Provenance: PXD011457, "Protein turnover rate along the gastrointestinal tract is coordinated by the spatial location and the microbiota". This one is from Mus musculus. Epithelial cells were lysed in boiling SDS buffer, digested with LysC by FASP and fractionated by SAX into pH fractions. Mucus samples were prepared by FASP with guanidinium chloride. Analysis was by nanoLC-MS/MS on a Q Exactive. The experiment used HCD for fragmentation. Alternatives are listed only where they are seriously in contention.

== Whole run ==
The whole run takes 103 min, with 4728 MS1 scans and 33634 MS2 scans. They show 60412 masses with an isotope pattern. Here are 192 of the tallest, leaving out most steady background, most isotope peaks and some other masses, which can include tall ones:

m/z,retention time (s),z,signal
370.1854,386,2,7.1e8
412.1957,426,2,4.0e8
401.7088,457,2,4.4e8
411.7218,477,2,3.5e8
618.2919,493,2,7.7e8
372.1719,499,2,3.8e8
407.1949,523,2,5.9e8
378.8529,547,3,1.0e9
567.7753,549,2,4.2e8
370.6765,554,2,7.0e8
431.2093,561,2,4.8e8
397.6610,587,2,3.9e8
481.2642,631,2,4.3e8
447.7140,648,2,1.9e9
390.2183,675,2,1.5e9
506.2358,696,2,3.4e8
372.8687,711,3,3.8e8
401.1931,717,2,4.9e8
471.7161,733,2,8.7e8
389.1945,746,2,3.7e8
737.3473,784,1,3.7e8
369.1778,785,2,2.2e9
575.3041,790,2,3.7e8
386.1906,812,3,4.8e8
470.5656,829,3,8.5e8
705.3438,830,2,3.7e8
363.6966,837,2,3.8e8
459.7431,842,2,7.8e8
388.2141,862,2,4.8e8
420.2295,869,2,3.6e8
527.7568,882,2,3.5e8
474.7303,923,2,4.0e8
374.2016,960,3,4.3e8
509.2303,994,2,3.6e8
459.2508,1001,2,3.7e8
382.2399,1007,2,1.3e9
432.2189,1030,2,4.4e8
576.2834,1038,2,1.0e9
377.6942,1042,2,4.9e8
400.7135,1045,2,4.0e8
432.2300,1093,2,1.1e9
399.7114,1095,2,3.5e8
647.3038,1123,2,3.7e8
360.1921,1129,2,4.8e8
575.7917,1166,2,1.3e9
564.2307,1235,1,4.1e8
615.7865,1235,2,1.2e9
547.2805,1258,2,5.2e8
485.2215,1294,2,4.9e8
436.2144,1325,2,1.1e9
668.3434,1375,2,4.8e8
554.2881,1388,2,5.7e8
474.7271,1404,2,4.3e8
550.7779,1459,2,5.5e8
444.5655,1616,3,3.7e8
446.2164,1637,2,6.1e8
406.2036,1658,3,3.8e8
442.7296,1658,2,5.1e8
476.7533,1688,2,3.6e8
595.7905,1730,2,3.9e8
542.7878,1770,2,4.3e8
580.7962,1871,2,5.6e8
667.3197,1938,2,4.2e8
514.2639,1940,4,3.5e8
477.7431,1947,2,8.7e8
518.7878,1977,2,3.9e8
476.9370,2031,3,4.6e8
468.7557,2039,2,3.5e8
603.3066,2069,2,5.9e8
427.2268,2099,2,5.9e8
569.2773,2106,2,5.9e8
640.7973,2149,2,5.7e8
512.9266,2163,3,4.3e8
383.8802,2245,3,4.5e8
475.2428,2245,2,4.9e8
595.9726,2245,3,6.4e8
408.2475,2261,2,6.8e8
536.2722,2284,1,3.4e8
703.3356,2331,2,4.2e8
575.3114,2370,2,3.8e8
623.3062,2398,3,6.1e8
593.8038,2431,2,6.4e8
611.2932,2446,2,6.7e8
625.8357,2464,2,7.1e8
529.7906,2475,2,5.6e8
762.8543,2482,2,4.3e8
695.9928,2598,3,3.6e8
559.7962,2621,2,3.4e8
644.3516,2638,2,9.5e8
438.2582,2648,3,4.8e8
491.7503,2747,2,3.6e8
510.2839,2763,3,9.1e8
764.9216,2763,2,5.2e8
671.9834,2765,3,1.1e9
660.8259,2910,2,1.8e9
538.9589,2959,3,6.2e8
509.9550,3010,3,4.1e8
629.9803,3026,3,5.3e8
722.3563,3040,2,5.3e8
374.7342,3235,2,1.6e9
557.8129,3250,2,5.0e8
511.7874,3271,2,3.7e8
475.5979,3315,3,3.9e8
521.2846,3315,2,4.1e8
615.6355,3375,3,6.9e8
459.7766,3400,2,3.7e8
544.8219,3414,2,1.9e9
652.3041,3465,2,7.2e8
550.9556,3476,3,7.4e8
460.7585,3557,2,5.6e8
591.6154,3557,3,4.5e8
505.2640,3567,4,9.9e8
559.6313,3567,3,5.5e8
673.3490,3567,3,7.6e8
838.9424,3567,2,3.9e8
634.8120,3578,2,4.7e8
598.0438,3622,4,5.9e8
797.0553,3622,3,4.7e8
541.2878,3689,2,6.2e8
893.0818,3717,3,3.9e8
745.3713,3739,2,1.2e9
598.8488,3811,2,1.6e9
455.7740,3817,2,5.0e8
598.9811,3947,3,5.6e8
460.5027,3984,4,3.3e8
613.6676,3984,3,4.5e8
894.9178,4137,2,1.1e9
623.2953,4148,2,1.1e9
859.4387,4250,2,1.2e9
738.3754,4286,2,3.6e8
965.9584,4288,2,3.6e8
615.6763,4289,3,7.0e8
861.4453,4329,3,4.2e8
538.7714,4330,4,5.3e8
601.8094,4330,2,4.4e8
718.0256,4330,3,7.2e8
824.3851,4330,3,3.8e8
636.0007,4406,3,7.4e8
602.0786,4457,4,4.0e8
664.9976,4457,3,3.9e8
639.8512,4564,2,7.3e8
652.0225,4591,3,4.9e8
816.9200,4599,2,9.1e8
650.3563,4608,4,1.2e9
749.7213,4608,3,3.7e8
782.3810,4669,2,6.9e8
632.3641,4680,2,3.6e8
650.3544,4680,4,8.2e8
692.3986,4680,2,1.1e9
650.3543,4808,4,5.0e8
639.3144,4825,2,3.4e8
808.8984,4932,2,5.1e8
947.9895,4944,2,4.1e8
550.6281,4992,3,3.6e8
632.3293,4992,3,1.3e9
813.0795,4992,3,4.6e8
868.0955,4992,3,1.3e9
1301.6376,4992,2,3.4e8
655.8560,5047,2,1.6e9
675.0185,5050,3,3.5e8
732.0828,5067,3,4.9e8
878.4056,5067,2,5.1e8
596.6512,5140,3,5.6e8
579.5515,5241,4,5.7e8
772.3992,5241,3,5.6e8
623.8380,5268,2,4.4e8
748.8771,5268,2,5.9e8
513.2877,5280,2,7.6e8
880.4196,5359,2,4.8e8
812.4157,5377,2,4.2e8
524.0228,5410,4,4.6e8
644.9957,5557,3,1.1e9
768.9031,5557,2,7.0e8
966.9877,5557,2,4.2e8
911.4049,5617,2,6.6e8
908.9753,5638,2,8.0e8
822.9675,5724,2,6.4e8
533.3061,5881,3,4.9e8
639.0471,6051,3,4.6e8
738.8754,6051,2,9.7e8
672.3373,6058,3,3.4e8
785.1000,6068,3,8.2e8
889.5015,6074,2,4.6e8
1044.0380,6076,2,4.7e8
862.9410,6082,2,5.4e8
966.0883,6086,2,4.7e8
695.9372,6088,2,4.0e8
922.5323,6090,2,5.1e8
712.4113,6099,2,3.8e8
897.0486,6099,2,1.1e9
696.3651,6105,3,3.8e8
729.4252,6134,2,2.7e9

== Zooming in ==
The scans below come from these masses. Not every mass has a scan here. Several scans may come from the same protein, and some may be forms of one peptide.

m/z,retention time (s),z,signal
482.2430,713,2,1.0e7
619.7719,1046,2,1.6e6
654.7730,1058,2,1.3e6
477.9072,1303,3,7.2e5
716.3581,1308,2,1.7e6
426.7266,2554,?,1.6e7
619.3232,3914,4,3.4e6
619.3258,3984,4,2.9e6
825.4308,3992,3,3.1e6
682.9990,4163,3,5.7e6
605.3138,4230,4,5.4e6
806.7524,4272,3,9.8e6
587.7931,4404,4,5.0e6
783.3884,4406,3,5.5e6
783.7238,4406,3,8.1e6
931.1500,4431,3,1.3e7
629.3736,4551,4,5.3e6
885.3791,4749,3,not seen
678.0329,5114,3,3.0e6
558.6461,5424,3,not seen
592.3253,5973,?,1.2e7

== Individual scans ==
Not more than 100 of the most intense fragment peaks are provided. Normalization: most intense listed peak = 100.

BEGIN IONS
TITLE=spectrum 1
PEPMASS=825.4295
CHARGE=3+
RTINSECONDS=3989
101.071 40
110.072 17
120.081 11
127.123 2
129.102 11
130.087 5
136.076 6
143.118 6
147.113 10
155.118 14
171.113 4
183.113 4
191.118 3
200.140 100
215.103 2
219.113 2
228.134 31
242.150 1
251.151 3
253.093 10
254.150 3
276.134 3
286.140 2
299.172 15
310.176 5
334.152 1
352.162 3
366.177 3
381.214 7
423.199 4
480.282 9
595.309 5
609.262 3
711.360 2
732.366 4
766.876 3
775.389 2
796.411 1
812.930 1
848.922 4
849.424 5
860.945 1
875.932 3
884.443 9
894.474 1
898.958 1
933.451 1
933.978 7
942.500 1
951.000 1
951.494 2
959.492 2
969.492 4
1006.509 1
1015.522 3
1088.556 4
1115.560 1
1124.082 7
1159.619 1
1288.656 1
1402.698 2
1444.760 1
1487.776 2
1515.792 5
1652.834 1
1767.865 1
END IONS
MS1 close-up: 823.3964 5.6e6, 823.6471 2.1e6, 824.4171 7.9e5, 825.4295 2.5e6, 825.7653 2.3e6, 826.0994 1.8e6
Ions assigned: a1 at 101.071, H immonium at 110.072, F immonium at 120.081, y1-H2O at 129.102, y1-NH3 at 130.087, Y immonium at 136.076, int(VA-CO) at 143.118, y1 at 147.113, int(VA) at 171.113, int(AF-CO) at 191.118, a2 at 200.140, int(DV) at 215.103, int(AF) at 219.113, b2 at 228.134, int(LH) at 251.151, int(HD) at 253.093, int(FQ) at 276.134, int(DVA) at 286.140, b3 at 299.172, y2 at 310.176, int(HDV) at 352.162, int(LHD) at 366.177, y3 at 381.214, int(HDVA) at 423.199, y4 at 480.282, y5 at 595.309, y6 at 732.366, y16²⁺ at 951.000, y16²⁺+i at 951.494, y8 at 959.492, y17-NH3²⁺ at 1006.509, y19-NH3²⁺ at 1115.560, y19²⁺ at 1124.082, b13 at 1515.792
First choice: (cam)-AVAFQNSQTRIIENLHDVAYK
Posterior probability: 70%
Protein: Cytochrome b-c1 complex subunit 2, mitochondrial (Uqcrc2, Q9DB77), if the peptide is right

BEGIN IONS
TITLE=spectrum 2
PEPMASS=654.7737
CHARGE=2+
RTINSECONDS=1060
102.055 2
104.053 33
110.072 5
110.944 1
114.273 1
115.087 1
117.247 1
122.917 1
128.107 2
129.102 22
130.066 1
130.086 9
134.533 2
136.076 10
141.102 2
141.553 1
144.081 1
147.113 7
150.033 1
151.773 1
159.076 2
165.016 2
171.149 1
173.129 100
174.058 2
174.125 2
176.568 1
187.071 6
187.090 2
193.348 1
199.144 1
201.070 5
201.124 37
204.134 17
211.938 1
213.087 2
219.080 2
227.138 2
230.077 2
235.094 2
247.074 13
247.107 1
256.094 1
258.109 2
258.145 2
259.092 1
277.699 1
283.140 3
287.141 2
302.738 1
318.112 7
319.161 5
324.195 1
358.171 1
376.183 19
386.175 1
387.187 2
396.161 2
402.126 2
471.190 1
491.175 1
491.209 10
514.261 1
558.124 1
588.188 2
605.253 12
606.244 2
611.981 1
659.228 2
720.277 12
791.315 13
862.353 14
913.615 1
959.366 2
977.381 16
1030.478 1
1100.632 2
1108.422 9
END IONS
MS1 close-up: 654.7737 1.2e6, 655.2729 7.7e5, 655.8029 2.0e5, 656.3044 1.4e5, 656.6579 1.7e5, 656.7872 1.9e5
Ions assigned: M immonium at 104.053, y1-H2O at 129.102, y1-NH3 at 130.086, y1 at 147.113, int(DA-CO) at 159.076, a2 at 173.129, int(DA) at 187.071, b2 at 201.124, y2 at 204.134, int(MD-CO) at 219.080, int(DN) at 230.077, int(MD) at 247.074, int(DAA) at 258.109, int(MDA) at 318.112, y3 at 319.161, y4-H2O at 358.171, y4 at 376.183, y8²⁺ at 396.161, int(DNDG) at 402.126, y5 at 491.209, y6 at 605.253, y7 at 720.277, y8 at 791.315, y9 at 862.353, y10-H2O at 959.366, y10 at 977.381, y11 at 1108.422
First choice: SLMDAADNDGDGK
Posterior probability: 99%
Protein: Oncomodulin (Ocm, P51879)

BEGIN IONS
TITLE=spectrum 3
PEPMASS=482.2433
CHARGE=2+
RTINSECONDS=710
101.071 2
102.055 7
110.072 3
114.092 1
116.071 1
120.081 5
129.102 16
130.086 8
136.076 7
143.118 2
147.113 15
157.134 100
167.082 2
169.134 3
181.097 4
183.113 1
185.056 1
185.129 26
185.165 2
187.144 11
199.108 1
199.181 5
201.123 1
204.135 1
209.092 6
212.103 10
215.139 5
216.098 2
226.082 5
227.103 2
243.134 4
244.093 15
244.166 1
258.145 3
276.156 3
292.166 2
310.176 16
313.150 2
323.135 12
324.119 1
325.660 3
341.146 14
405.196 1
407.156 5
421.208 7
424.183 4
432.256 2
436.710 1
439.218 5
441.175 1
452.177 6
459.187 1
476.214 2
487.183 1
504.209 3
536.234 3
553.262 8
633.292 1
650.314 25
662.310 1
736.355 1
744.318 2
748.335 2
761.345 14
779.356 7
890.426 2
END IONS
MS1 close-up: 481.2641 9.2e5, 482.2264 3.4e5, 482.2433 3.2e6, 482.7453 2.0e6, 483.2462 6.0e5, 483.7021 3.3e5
Ions assigned: E immonium at 102.055, y1-H2O at 129.102, y1-NH3 at 130.086, Y immonium at 136.076, y1 at 147.113, a2 at 157.134, b2 at 185.129, int(EP-CO) at 199.108, int(EP-H2O) at 209.092, int(PN) at 212.103, int(IE-CO) at 215.139, int(NE-CO) at 216.098, int(NE-H2O) at 226.082, int(EP) at 227.103, int(IE) at 243.134, int(NE) at 244.093, y2-H2O at 292.166, y2 at 310.176, int(EPN-H2O) at 323.135, y5²⁺ at 325.660, int(EPN) at 341.146, int(NEY) at 407.156, y3-H2O at 421.208, y3 at 439.218, int(PNEY) at 504.209, y4-NH3 at 536.234, y4 at 553.262, y5-NH3 at 633.292, y5 at 650.314, y6-H2O at 761.345, y6 at 779.356
First choice: AIEPNEYK
Posterior probability: 99%
Protein: Gamma-glutamylcyclotransferase (Ggct, Q9D7X8)

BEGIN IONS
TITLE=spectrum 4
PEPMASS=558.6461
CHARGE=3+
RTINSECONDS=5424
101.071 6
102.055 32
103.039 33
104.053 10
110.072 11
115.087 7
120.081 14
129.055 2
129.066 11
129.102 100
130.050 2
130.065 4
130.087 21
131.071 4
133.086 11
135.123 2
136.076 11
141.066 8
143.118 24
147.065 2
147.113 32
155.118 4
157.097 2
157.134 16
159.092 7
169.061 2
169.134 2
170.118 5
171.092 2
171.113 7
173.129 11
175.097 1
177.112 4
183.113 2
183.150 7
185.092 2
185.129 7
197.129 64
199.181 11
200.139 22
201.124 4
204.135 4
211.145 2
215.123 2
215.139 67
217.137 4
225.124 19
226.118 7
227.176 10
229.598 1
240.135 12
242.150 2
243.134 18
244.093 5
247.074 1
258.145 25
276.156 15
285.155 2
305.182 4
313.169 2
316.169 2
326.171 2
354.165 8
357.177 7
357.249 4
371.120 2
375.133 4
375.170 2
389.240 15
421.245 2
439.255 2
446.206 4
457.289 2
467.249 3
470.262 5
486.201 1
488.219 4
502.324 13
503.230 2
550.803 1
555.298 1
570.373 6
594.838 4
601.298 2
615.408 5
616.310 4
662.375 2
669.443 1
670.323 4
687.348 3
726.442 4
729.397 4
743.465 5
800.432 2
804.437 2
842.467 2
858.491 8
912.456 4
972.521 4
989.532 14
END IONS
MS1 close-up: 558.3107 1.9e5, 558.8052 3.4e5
Ions assigned: Q immonium at 101.071, a1 at 102.055, M immonium at 104.053, y1-H2O at 129.102, y1-NH3 at 130.087, y1 at 147.113, a2 at 215.139, b2-H2O at 225.124, b2 at 243.134, y2-H2O at 258.145, y2 at 276.156, b3-H2O at 354.165, int(DQL) at 357.177, int(MDQ) at 375.133, int(KMD) at 375.170, y3 at 389.240, int(AKMD) at 446.206, b4-H2O at 467.249, int(DQLL) at 470.262, int(MDQL) at 488.219, y4 at 502.324, int(KMDQ) at 503.230, y9-NH3²⁺ at 550.803, y10²⁺ at 594.838, y5 at 615.408, y6-NH3 at 726.442, y6 at 743.465, y7 at 858.491, b8-H2O at 912.456, y8 at 989.532
First choice: ELEIAKMDQLLLEK via the M+1 peak
Posterior probability: 99%
Protein: Golgb1 protein (Golgb1, B2RWW2)

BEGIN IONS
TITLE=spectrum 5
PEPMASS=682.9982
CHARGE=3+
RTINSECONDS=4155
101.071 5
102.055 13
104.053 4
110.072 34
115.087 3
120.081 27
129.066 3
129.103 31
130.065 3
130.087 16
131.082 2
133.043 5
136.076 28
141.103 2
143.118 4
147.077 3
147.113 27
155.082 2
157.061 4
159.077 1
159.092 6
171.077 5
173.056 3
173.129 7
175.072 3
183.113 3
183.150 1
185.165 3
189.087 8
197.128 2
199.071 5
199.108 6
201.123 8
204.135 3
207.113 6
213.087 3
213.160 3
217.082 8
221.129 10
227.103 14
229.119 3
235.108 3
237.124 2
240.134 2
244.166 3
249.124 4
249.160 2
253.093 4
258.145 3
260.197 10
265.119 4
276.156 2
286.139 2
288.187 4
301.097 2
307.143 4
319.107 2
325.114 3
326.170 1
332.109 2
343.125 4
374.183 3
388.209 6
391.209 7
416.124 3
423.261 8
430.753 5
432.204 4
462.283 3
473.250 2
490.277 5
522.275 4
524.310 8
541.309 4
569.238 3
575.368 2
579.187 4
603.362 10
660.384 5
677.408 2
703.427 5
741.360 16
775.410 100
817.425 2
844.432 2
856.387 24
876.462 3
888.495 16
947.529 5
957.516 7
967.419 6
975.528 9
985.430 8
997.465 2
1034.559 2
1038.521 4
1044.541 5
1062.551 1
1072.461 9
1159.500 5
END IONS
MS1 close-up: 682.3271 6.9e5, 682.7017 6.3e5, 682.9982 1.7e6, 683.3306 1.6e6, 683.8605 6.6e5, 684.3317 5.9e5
Ions assigned: E immonium at 102.055, F immonium at 120.081, y1-H2O at 129.103, y1-NH3 at 130.087, C(cam) immonium at 133.043, Y immonium at 136.076, int(SS-CO) at 147.077, y1 at 147.113, int(SS-H2O) at 157.061, int(GD) at 173.056, int(LS-CO) at 173.129, int(SS) at 175.072, int(LS-H2O) at 183.113, int(VL-CO) at 185.165, int(SE-CO) at 189.087, int(SE-H2O) at 199.071, int(LS) at 201.123, a2 at 207.113, int(VL) at 213.160, int(SE) at 217.082, int(DL) at 229.119, b2 at 235.108, int(TY-CO) at 237.124, y2 at 260.197, int(TY) at 265.119, int(LGD) at 286.139, int(GC(cam)T-H2O) at 301.097, int(GC(cam)T) at 319.107, int(SED) at 332.109, b3-NH3 at 374.183, b7²⁺ at 388.209, b3 at 391.209, y3 at 423.261, a4 at 462.283, b4-NH3 at 473.250, b4 at 490.277, y4 at 524.310, a5 at 575.368, b5 at 603.362, b6 at 660.384, y6 at 741.360, b7 at 775.410, y7 at 856.387, b8 at 888.495, a9 at 947.529, b9-H2O at 957.516, y8-H2O at 967.419, b9 at 975.528, y8 at 985.430, a10 at 1034.559, b10-H2O at 1044.541, b10 at 1062.551, y9 at 1072.461, y10 at 1159.500
First choice: SFRVLGDLSSEDGC(cam)TYLK
Posterior probability: 99%
Protein: Methylcrotonoyl-CoA carboxylase subunit alpha, mitochondrial (Mccc1, Q99MR8)

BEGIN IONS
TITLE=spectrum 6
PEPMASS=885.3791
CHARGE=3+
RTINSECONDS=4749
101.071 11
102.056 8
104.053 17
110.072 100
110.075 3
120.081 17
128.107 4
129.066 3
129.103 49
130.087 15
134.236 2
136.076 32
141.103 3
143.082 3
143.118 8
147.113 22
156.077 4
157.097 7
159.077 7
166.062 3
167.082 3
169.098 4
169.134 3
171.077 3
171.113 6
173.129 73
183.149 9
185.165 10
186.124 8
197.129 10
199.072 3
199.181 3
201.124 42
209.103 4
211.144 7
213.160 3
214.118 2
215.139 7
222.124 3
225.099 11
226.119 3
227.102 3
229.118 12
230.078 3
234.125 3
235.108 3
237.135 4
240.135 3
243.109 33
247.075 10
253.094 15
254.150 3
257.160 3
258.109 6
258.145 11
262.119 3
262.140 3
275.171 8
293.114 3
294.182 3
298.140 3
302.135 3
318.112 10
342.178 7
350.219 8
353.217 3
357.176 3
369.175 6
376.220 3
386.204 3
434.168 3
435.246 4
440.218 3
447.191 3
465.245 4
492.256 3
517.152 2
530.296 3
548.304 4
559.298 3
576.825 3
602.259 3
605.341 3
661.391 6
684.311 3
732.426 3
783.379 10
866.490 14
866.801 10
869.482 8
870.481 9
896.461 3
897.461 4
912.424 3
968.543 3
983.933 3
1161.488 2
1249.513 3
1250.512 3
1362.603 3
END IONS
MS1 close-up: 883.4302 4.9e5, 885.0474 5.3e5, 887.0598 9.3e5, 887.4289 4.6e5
Ions assigned: Q immonium at 101.071, E immonium at 102.056, M immonium at 104.053, H immonium at 110.072, F immonium at 120.081, a2 at 173.129, b2 at 201.124, y2-H2O at 225.099, int(GDG) at 230.078, y2 at 243.109, int(DAA) at 258.109, int(MDA) at 318.112, y3 at 342.178, int(IGAD) at 357.176, b4 at 447.191, y5 at 602.259, y11 at 1249.513, y11+i at 1250.512, y12 at 1362.603
First choice: SLMDAADNDGDGKIGADEFQEMVHS via the M+2 peak
Posterior probability: 70%
Protein: Oncomodulin (Ocm, P51879), if the peptide is right

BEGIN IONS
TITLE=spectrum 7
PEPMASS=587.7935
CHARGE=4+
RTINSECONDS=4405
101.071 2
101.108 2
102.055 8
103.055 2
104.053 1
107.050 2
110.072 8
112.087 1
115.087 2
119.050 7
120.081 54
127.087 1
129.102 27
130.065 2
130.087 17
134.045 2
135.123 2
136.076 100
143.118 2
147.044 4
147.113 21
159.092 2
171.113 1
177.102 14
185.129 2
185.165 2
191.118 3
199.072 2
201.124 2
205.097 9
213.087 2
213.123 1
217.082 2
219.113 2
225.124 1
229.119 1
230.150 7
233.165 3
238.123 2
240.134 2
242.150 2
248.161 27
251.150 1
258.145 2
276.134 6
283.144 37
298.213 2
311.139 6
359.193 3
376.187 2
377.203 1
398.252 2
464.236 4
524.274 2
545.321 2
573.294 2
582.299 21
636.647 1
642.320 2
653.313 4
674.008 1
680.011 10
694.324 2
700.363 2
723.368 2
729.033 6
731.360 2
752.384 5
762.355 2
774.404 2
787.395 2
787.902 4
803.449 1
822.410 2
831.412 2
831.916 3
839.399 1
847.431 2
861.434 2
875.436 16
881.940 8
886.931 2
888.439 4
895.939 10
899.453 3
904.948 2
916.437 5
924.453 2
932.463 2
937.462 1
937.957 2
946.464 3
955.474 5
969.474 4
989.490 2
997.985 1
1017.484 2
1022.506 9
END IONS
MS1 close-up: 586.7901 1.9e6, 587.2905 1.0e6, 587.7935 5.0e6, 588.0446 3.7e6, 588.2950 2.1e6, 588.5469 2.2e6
Ions assigned: Q immonium at 101.071, K immonium at 101.108, E immonium at 102.055, R-NH3 immonium at 112.087, F immonium at 120.081, y1-H2O at 129.102, y1-NH3 at 130.087, Y immonium at 136.076, y1 at 147.113, int(ES-H2O) at 199.072, int(ES) at 217.082, y2-H2O at 230.150, int(LQ) at 242.150, y2 at 248.161, int(FQ) at 276.134, a2 at 283.144, b2 at 311.139, y3-H2O at 359.193, y3 at 377.203, int(LQR) at 398.252, y4 at 464.236, int(FLQR) at 545.321, y10-H2O²⁺ at 573.294, y10²⁺ at 582.299, y16³⁺ at 642.320, y17³⁺ at 680.011, y6 at 694.324, y18³⁺ at 729.033
First choice: YFLQRFQSDARELTESETK
Posterior probability: 99%
Protein: Oncomodulin (Ocm, P51879)

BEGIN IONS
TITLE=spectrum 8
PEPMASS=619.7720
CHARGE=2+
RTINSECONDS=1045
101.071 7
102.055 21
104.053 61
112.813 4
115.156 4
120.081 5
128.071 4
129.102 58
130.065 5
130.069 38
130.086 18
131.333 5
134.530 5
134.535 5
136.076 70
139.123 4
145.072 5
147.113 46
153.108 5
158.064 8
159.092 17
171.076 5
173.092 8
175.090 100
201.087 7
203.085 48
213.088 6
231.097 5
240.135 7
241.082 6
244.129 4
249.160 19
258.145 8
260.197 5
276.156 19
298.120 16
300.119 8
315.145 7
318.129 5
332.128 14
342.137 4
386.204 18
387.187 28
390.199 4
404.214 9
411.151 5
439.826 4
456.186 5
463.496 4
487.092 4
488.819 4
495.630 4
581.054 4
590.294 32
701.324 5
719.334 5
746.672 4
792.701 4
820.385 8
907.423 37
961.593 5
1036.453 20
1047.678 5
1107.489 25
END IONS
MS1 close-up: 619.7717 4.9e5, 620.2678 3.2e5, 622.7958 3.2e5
Ions assigned: Q immonium at 101.071, E immonium at 102.055, M immonium at 104.053, y1-H2O at 129.102, y1-NH3 at 130.086, y1 at 147.113, W immonium at 159.092, int(AE-CO) at 173.092, a2 at 175.090, int(AE) at 201.087, b2 at 203.085, int(TE-H2O) at 213.088, int(TE) at 231.097, y2-H2O at 258.145, y2 at 276.156, int(EST-H2O) at 300.119, int(WQ) at 315.145, int(EST) at 318.129, b3 at 332.128, y3-H2O at 386.204, y3-NH3 at 387.187, y3 at 404.214, y4 at 590.294, y5-H2O at 701.324, y5 at 719.334, y6 at 820.385, y7 at 907.423, y8 at 1036.453, y9 at 1107.489
First choice: MAESTEWQEK
Posterior probability: 99%
Protein: Golgb1 protein (Golgb1, B2RWW2)

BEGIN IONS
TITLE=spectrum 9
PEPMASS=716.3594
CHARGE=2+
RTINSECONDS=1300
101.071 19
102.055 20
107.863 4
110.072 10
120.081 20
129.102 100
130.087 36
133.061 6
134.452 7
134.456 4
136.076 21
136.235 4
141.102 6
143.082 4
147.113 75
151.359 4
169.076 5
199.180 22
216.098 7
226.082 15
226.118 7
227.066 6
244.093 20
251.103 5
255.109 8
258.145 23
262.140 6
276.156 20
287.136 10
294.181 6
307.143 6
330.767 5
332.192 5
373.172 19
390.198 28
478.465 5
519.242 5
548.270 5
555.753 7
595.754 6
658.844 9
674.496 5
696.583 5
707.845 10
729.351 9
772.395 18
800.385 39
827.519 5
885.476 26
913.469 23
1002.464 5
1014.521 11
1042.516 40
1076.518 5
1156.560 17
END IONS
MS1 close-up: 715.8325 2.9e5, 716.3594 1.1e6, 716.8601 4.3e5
Ions assigned: Q immonium at 101.071, E immonium at 102.055, y1-H2O at 129.102, y1-NH3 at 130.087, y1 at 147.113, int(SQ) at 216.098, int(EN-H2O) at 226.082, int(EN) at 244.093, b2-NH3 at 255.109, y2-H2O at 258.145, y2 at 276.156, int(SQA) at 287.136, y3-NH3 at 373.172, y3 at 390.198, y4 at 519.242, y11²⁺ at 658.844, parent-NH3²⁺ at 707.845, b6 at 729.351, a7 at 772.395, b7 at 800.385, a8 at 885.476, b8 at 913.469, a9 at 1014.521, b9 at 1042.516, b10 at 1156.560
First choice: DRELSQALENEK
Posterior probability: 99%
Protein: Golgb1 protein (Golgb1, B2RWW2)

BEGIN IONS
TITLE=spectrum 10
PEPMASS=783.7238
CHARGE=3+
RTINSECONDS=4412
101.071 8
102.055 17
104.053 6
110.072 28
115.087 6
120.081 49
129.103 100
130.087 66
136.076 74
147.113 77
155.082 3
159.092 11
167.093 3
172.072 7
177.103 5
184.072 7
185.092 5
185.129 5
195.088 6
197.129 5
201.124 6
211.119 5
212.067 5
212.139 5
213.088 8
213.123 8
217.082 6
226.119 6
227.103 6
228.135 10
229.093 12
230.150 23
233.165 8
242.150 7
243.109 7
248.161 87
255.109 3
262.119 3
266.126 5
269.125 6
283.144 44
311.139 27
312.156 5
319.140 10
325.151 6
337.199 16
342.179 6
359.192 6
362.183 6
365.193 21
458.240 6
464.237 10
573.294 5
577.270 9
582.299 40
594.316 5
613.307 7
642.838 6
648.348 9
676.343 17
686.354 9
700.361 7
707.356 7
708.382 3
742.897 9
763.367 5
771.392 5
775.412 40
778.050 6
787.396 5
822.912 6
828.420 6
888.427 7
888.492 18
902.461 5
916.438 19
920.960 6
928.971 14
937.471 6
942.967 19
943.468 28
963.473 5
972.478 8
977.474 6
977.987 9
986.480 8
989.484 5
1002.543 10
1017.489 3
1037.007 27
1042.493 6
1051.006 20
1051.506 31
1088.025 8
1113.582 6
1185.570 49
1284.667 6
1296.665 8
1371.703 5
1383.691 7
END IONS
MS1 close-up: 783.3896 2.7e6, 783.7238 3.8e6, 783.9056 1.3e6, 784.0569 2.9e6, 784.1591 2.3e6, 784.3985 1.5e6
Ions assigned: Q immonium at 101.071, E immonium at 102.055, F immonium at 120.081, y1-H2O at 129.103, y1-NH3 at 130.087, Y immonium at 136.076, y1 at 147.113, int(ES) at 217.082, y2-H2O at 230.150, int(LQ) at 242.150, y2 at 248.161, a2 at 283.144, b2 at 311.139, y3-H2O at 359.192, y4 at 464.237, y10-H2O²⁺ at 573.294, y10²⁺ at 582.299, b5 at 708.382, b15²⁺ at 942.967, b15²⁺+i at 943.468, b16-H2O²⁺ at 977.474, b16²⁺ at 986.480, b17-NH3²⁺ at 1042.493, b17²⁺ at 1051.006, b17²⁺+i at 1051.506, b9 at 1185.570
First choice: YFLQRFQSDARELTESETK via the M+1 peak
Posterior probability: 90%
Protein: Oncomodulin (Ocm, P51879)

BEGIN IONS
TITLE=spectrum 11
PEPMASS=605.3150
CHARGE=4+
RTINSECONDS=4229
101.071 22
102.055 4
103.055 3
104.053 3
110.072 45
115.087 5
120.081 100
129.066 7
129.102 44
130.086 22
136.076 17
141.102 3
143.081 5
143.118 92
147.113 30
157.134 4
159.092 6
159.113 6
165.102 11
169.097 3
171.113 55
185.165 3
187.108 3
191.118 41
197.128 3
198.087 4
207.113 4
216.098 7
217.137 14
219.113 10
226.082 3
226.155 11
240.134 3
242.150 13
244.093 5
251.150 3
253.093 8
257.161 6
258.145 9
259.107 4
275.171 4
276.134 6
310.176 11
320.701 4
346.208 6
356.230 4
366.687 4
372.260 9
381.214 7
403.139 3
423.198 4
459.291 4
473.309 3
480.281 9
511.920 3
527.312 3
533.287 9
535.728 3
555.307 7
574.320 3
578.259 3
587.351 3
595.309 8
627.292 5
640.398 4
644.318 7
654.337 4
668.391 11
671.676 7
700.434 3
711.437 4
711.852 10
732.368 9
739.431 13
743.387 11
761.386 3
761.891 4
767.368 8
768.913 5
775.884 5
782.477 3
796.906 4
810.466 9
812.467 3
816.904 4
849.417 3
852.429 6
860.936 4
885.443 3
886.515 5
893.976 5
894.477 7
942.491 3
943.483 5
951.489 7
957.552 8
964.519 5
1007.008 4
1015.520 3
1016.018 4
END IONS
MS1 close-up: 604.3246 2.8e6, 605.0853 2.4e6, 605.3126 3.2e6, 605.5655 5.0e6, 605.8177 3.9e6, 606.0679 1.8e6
Ions assigned: Q immonium at 101.071, E immonium at 102.055, H immonium at 110.072, F immonium at 120.081, y1-H2O at 129.102, y1-NH3 at 130.086, Y immonium at 136.076, a2 at 143.118, y1 at 147.113, b2 at 171.113, int(AF-CO) at 191.118, int(SQ-H2O) at 198.087, int(SQ) at 216.098, int(AF) at 219.113, b3 at 242.150, int(QN(deam)) at 244.093, int(LH) at 251.150, int(HD) at 253.093, int(FQ) at 276.134, y2 at 310.176, y6²⁺ at 366.687, y3 at 381.214, int(HDVA) at 423.198, y4 at 480.281, y5 at 595.309, y6 at 732.368, y15²⁺ at 893.976, y15²⁺+i at 894.477, y16-H2O²⁺ at 942.491, y16²⁺ at 951.489, y17-NH3²⁺ at 1007.008, y17²⁺ at 1015.520, y17²⁺+i at 1016.018
First choice: AVAFQN(deam)SQTRIIENLHDVAYK
Posterior probability: 80%
Other candidates: AVAFQNSQTRIIEN(deam)LHDVAYK, probability 15%
The doubt is over which residue is modified.
Protein: Cytochrome b-c1 complex subunit 2, mitochondrial (Uqcrc2, Q9DB77)

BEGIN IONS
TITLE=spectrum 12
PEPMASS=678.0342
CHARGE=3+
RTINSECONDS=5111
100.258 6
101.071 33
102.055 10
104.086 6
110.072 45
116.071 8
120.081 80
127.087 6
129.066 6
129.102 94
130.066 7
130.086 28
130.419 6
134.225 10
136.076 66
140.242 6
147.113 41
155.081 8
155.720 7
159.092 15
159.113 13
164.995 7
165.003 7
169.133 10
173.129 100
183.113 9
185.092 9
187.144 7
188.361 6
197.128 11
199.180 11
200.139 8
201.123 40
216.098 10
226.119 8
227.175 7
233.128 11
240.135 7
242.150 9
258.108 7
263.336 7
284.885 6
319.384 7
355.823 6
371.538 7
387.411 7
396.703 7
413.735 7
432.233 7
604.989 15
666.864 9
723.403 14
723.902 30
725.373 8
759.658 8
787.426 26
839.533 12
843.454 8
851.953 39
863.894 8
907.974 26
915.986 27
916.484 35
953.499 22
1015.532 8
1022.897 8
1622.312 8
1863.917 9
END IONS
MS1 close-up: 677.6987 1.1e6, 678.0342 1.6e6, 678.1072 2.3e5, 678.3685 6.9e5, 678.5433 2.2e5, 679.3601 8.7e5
Ions assigned: Q immonium at 101.071, E immonium at 102.055, y2-NH3²⁺ at 116.071, y1-H2O at 129.102, y1-NH3 at 130.086, y1 at 147.113, a2 at 173.129, b2-H2O at 183.113, b2 at 201.123, y12²⁺ at 666.864, y13²⁺ at 723.403, y13²⁺+i at 723.902, y15²⁺ at 851.953, y16²⁺ at 915.986, y16²⁺+i at 916.484
First choice: SLQEQLSSARDAVERLTK via the M+1 peak
Posterior probability: 90%
Protein: Golgb1 protein (Golgb1, B2RWW2)

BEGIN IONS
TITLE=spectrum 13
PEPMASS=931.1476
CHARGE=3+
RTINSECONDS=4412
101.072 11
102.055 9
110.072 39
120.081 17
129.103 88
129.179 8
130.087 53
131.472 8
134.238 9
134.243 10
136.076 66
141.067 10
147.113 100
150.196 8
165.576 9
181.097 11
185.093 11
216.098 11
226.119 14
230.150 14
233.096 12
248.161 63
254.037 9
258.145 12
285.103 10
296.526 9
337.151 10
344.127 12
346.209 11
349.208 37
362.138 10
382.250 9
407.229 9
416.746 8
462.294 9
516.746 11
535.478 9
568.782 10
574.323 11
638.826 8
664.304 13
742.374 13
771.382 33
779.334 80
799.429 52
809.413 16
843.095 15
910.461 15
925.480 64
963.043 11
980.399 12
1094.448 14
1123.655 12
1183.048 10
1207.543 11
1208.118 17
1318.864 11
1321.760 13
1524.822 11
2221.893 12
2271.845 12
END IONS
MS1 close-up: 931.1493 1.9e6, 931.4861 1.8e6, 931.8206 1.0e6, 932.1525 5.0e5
Ions assigned: a2 at 101.072, E immonium at 102.055, H immonium at 110.072, y1-H2O at 129.103, y1-NH3 at 130.087, Y immonium at 136.076, y1 at 147.113, b3 at 216.098, y2-H2O at 230.150, y2 at 248.161, y3 at 349.208, y4 at 462.294, b6 at 664.304, b7 at 779.334, parent-NH3³⁺ at 925.480, b9 at 980.399, b10 at 1094.448, b11 at 1207.543
First choice: AGSRYEDSNNLGTSHLLRLASSLTTK
Posterior probability: 90%
Protein: Cytochrome b-c1 complex subunit 2, mitochondrial (Uqcrc2, Q9DB77)

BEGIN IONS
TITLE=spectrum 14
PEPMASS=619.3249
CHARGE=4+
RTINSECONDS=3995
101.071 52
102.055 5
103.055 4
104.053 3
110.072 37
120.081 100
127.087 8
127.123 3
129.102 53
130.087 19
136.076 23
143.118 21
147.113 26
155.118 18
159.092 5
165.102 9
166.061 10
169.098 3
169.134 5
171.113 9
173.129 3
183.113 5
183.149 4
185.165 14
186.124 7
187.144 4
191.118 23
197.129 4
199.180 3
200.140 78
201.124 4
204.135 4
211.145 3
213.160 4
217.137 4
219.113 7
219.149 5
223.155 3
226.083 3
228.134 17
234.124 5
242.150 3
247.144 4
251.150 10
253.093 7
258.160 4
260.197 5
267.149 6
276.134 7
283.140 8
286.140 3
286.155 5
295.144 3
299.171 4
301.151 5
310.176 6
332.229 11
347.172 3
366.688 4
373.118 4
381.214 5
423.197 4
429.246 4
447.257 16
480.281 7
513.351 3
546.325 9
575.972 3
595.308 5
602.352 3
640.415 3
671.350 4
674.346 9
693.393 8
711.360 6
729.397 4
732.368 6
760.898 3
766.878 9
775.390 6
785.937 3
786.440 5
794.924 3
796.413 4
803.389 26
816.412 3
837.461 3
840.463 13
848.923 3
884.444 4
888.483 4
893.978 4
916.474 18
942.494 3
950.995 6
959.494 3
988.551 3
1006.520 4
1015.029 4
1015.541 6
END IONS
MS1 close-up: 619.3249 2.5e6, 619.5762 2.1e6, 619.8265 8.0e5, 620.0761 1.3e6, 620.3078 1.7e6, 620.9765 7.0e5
Ions assigned: a1 at 101.071, E immonium at 102.055, H immonium at 110.072, F immonium at 120.081, y1-H2O at 129.102, y1-NH3 at 130.087, Y immonium at 136.076, int(VA-CO) at 143.118, y1 at 147.113, int(VA) at 171.113, int(AF-CO) at 191.118, a2 at 200.140, int(AF) at 219.113, int(LH-CO) at 223.155, b2 at 228.134, int(LH) at 251.150, int(HD) at 253.093, int(FQ) at 276.134, int(DVA) at 286.140, b3 at 299.171, y2 at 310.176, int(AFQ) at 347.172, y6²⁺ at 366.688, y3 at 381.214, int(HDVA) at 423.197, y4 at 480.281, y5 at 595.308, y6 at 732.368, y15²⁺ at 893.978, y16-NH3²⁺ at 942.494, y16²⁺ at 950.995, y8 at 959.494, y17-NH3²⁺ at 1006.520, y17²⁺ at 1015.029
First choice: (cam)-AVAFQNSQTRIIENLHDVAYK
Posterior probability: 70%
Protein: Cytochrome b-c1 complex subunit 2, mitochondrial (Uqcrc2, Q9DB77), if the peptide is right

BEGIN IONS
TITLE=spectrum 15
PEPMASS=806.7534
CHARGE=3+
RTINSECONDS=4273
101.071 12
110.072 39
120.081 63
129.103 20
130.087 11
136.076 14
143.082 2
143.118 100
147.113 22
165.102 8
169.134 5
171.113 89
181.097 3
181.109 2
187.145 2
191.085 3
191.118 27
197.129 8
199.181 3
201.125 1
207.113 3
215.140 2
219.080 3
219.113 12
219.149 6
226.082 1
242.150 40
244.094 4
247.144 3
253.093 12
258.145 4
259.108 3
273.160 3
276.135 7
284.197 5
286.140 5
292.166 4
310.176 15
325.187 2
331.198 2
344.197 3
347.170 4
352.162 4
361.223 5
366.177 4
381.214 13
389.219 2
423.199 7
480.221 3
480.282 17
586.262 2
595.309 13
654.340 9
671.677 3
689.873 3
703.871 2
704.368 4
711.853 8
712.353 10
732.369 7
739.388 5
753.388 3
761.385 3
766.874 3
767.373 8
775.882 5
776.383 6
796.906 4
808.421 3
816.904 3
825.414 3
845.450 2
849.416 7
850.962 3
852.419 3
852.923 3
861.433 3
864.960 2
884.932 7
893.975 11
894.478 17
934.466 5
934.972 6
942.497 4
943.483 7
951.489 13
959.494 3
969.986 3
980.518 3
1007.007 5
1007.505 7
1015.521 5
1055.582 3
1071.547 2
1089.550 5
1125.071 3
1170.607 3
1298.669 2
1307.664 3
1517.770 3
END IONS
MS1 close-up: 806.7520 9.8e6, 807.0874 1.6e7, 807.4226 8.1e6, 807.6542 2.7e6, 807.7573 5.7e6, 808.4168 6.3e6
Ions assigned: Q immonium at 101.071, H immonium at 110.072, F immonium at 120.081, y1-H2O at 129.103, y1-NH3 at 130.087, Y immonium at 136.076, a2 at 143.118, y1 at 147.113, b2 at 171.113, int(AF-CO) at 191.118, int(AF) at 219.113, b3 at 242.150, int(QN(deam)) at 244.094, int(HD) at 253.093, int(FQ) at 276.135, int(DVA) at 286.140, y2-H2O at 292.166, y2 at 310.176, int(AFQ) at 347.170, int(HDV) at 352.162, a4 at 361.223, int(LHD) at 366.177, y3 at 381.214, b4 at 389.219, int(HDVA) at 423.199, int(NLHD) at 480.221, y4 at 480.282, y5 at 595.309, y6 at 732.369, y7 at 845.450, y15²⁺ at 893.975, y15²⁺+i at 894.478, y16²⁺ at 951.489, y8 at 959.494, b17²⁺ at 969.986, y17-NH3²⁺ at 1007.007, y17-NH3²⁺+i at 1007.505, y17²⁺ at 1015.521
First choice: AVAFQN(deam)SQTRIIENLHDVAYK
Posterior probability: 75%
Other candidates: AVAFQNSQ(deam)TRIIENLHDVAYK, probability 10%; AVAFQNSQTRIIEN(deam)LHDVAYK, probability 10%
The doubt is over which residue is modified.
Protein: Cytochrome b-c1 complex subunit 2, mitochondrial (Uqcrc2, Q9DB77)

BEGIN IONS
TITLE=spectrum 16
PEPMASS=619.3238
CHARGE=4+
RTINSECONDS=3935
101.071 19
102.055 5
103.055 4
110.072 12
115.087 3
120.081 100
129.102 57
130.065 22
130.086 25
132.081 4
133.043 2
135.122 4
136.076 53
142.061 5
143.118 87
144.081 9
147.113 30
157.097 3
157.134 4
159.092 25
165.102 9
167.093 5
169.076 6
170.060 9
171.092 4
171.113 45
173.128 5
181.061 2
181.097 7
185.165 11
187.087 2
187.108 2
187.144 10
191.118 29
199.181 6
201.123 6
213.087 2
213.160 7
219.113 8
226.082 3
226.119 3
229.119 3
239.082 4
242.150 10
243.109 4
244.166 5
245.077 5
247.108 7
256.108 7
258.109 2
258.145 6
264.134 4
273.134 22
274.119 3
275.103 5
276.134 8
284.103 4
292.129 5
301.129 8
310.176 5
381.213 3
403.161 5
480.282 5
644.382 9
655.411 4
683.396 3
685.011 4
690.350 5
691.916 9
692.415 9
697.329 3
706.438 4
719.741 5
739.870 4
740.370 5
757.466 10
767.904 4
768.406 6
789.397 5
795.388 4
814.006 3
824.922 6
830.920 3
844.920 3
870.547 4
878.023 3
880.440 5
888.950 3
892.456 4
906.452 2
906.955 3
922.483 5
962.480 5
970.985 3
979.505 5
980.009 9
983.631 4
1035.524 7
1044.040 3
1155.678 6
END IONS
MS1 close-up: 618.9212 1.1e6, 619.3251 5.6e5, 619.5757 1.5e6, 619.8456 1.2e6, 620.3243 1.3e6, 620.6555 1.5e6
Ions assigned: Q immonium at 101.071, E immonium at 102.055, H immonium at 110.072, F immonium at 120.081, y1-H2O at 129.102, y1-NH3 at 130.086, Y immonium at 136.076, a2 at 143.118, y1 at 147.113, b2 at 171.113, int(AF-CO) at 191.118, int(AF) at 219.113, b3 at 242.150, int(QN) at 243.109, int(FQ) at 276.134, y2 at 310.176, y3 at 381.213, y4 at 480.282, y6 at 789.397, y15²⁺ at 922.483, y16²⁺ at 979.505, y16²⁺+i at 980.009
First choice: AVAFQNSQTRIIENLH(cam)DVAYK
Posterior probability: 30%
Other candidates: AVAFQNSQTRIIENLHD(cam)VAYK, probability 10%
The doubt is over which residue is modified.
Protein: Cytochrome b-c1 complex subunit 2, mitochondrial (Uqcrc2, Q9DB77), if the peptide is right

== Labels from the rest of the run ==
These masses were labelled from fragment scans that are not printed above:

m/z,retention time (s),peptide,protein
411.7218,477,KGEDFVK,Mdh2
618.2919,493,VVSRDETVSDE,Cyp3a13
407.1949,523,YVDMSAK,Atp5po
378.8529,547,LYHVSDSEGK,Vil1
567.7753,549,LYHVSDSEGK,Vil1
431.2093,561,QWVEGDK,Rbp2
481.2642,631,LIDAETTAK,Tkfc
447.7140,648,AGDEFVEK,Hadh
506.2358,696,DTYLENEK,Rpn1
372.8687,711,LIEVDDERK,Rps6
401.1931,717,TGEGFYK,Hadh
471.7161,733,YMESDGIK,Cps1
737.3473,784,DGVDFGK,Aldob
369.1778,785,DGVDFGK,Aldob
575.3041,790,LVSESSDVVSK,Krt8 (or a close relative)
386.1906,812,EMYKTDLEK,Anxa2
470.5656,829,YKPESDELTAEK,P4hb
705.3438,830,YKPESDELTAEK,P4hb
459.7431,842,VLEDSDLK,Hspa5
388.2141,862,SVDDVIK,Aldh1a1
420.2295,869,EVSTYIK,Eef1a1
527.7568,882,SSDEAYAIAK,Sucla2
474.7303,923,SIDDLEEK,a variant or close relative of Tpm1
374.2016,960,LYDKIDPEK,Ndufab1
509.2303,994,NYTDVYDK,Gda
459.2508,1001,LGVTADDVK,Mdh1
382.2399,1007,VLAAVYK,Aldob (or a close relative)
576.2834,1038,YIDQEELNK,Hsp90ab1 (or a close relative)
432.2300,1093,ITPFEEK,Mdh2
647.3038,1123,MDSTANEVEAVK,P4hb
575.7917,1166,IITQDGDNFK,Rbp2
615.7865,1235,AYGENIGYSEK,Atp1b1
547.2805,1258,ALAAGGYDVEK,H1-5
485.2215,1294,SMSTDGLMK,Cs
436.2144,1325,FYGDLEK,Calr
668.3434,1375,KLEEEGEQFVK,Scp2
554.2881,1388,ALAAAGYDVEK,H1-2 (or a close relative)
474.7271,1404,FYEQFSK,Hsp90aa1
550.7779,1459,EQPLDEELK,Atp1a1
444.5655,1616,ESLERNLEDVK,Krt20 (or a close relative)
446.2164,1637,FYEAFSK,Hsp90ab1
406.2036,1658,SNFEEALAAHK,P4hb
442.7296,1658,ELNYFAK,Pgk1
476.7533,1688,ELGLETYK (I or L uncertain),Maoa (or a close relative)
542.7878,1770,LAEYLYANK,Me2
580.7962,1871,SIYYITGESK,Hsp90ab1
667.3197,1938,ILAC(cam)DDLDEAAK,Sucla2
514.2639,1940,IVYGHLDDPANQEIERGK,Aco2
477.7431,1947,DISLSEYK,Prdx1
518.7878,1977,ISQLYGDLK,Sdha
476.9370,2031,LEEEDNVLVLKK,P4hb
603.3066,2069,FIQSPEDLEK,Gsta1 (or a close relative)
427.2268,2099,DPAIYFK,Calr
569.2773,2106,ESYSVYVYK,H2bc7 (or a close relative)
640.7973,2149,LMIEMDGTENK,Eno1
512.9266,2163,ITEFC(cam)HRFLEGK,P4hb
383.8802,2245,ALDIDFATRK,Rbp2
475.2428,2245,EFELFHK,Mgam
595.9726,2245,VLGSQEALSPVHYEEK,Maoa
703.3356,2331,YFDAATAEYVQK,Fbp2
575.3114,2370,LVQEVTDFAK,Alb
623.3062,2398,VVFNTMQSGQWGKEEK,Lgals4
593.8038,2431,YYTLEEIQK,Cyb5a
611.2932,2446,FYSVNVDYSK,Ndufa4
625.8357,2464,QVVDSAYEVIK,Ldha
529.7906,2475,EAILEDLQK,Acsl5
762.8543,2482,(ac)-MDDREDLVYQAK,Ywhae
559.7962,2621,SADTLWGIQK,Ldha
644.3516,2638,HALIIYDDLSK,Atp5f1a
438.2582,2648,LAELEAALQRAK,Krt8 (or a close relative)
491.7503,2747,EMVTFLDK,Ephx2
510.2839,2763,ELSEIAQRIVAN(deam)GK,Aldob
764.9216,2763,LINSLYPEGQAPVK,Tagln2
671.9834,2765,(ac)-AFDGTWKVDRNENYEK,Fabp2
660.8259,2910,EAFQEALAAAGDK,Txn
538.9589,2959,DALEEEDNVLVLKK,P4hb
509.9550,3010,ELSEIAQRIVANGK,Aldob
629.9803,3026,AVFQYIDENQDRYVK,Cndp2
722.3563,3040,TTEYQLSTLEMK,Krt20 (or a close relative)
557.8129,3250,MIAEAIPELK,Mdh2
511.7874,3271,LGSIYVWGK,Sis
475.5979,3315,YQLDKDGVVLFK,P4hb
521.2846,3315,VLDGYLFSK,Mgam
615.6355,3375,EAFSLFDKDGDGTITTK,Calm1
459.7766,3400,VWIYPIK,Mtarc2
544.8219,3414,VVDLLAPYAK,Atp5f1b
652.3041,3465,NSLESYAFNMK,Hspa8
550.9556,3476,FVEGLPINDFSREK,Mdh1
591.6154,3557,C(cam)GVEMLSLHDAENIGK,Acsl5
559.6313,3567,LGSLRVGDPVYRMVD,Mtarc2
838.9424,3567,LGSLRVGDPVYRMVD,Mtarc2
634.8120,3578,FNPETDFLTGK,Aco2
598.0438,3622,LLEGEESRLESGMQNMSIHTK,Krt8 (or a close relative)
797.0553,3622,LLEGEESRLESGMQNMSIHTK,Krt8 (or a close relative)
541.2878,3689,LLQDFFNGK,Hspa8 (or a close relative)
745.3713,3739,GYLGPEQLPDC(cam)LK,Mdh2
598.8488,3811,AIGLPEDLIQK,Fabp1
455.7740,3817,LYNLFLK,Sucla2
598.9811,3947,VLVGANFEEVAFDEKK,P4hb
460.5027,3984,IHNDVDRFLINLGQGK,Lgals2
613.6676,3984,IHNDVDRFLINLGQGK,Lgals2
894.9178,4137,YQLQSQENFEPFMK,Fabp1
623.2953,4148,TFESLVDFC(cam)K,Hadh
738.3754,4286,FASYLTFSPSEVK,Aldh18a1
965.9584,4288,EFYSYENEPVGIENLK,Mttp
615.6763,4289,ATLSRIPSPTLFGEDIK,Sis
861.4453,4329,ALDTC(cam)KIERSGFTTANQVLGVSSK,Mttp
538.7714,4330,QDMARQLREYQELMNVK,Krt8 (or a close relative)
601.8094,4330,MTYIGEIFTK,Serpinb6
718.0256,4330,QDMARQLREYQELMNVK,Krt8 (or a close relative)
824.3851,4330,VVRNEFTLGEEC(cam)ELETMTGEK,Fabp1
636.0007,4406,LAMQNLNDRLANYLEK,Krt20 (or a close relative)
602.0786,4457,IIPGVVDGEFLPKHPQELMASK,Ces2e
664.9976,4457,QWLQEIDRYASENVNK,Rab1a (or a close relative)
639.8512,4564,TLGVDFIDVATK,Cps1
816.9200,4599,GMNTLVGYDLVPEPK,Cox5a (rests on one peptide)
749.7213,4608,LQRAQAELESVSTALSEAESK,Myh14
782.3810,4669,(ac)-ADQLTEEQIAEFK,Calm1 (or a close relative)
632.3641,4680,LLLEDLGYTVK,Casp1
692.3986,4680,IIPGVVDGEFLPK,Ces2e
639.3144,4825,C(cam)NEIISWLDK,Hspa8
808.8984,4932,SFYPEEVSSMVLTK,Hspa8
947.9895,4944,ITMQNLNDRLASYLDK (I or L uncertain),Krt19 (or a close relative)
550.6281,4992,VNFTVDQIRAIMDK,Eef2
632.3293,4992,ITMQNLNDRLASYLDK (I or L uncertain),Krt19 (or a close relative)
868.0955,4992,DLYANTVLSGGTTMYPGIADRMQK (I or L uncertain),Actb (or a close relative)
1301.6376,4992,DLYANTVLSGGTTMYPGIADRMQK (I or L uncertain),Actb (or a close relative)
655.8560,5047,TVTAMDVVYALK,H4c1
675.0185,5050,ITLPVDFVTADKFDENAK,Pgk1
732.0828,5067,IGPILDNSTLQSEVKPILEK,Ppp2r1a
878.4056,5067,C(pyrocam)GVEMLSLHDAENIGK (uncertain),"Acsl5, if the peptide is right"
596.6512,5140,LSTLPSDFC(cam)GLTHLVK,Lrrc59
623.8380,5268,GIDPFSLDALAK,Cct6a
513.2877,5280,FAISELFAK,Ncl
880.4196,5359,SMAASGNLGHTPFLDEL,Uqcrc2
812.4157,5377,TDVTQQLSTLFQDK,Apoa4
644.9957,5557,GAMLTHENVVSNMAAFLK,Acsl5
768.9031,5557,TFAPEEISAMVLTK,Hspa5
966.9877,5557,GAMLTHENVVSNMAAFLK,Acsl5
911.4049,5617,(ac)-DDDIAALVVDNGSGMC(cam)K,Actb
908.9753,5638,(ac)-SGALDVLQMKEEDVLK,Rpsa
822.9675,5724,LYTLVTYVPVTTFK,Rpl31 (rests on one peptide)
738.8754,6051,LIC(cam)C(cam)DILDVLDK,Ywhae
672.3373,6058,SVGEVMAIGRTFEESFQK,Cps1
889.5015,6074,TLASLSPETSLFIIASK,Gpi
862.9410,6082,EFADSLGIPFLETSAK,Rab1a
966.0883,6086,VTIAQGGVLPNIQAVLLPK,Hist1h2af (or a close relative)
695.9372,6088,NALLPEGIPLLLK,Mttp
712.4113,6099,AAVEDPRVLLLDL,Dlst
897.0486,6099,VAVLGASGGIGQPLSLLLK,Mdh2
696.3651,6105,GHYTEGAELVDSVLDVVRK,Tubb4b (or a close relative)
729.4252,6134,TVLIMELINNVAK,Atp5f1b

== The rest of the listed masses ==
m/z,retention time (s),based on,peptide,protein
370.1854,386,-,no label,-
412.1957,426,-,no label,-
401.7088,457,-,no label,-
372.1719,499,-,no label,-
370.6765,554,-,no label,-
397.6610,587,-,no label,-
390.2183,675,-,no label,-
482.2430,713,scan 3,AIEPNEYK,Ggct
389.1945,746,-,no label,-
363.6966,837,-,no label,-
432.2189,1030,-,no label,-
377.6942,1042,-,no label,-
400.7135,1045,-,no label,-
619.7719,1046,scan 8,MAESTEWQEK,Golgb1
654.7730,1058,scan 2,SLMDAADNDGDGK,Ocm
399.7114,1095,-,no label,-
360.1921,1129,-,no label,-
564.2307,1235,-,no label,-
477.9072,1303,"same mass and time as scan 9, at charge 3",DRELSQALENEK,Golgb1
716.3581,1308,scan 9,DRELSQALENEK,Golgb1
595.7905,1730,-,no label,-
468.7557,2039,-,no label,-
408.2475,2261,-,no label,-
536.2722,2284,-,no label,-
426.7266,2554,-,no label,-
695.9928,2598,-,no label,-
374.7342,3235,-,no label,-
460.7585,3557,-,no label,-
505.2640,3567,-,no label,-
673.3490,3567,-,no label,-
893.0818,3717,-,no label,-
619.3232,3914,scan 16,AVAFQNSQTRIIENLH(cam)DVAYK (only a guess),"Uqcrc2, if the peptide is right"
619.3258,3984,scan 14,(cam)-AVAFQNSQTRIIENLHDVAYK (uncertain),"Uqcrc2, if the peptide is right"
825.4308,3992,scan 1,(cam)-AVAFQNSQTRIIENLHDVAYK (uncertain),"Uqcrc2, if the peptide is right"
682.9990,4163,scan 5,SFRVLGDLSSEDGC(cam)TYLK,Mccc1
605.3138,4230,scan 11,AVAFQN(deam)SQTRIIENLHDVAYK (site uncertain),Uqcrc2
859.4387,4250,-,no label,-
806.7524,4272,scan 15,AVAFQN(deam)SQTRIIENLHDVAYK (site uncertain),Uqcrc2
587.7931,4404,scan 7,YFLQRFQSDARELTESETK,Ocm
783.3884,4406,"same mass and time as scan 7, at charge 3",YFLQRFQSDARELTESETK,Ocm
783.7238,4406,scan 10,YFLQRFQSDARELTESETK via the M+1 peak,Ocm
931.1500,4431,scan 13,AGSRYEDSNNLGTSHLLRLASSLTTK,Uqcrc2
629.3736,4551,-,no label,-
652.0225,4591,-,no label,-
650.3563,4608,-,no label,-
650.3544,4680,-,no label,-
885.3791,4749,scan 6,SLMDAADNDGDGKIGADEFQEMVHS via the M+2 peak (uncertain),"Ocm, if the peptide is right"
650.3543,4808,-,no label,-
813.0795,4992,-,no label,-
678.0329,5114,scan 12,SLQEQLSSARDAVERLTK via the M+1 peak,Golgb1
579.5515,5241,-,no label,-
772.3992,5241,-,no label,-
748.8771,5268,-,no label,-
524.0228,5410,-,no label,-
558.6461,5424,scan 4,ELEIAKMDQLLLEK via the M+1 peak,Golgb1
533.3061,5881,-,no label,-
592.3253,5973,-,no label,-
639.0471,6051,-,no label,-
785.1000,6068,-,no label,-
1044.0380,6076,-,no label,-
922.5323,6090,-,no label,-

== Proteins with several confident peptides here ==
- Scans 2, 7 and 10: 2 peptides of Oncomodulin (Ocm, P51879). These scans cover residues 66-97 of its 109 residues. Scan 6 may belong here too.
- Scans 4, 8, 9 and 12: 4 peptides of Golgb1 protein (Golgb1, B2RWW2). These scans cover residues 873-886, 1490-1507, 1587-1596 and 1847-1858 of its 3238 residues.
- Scans 11, 13 and 15: 2 peptides of Cytochrome b-c1 complex subunit 2, mitochondrial (Uqcrc2, Q9DB77). These scans cover residues 67-92 and 163-183 of its 453 residues. Scans 1, 14 and 16 may belong here too.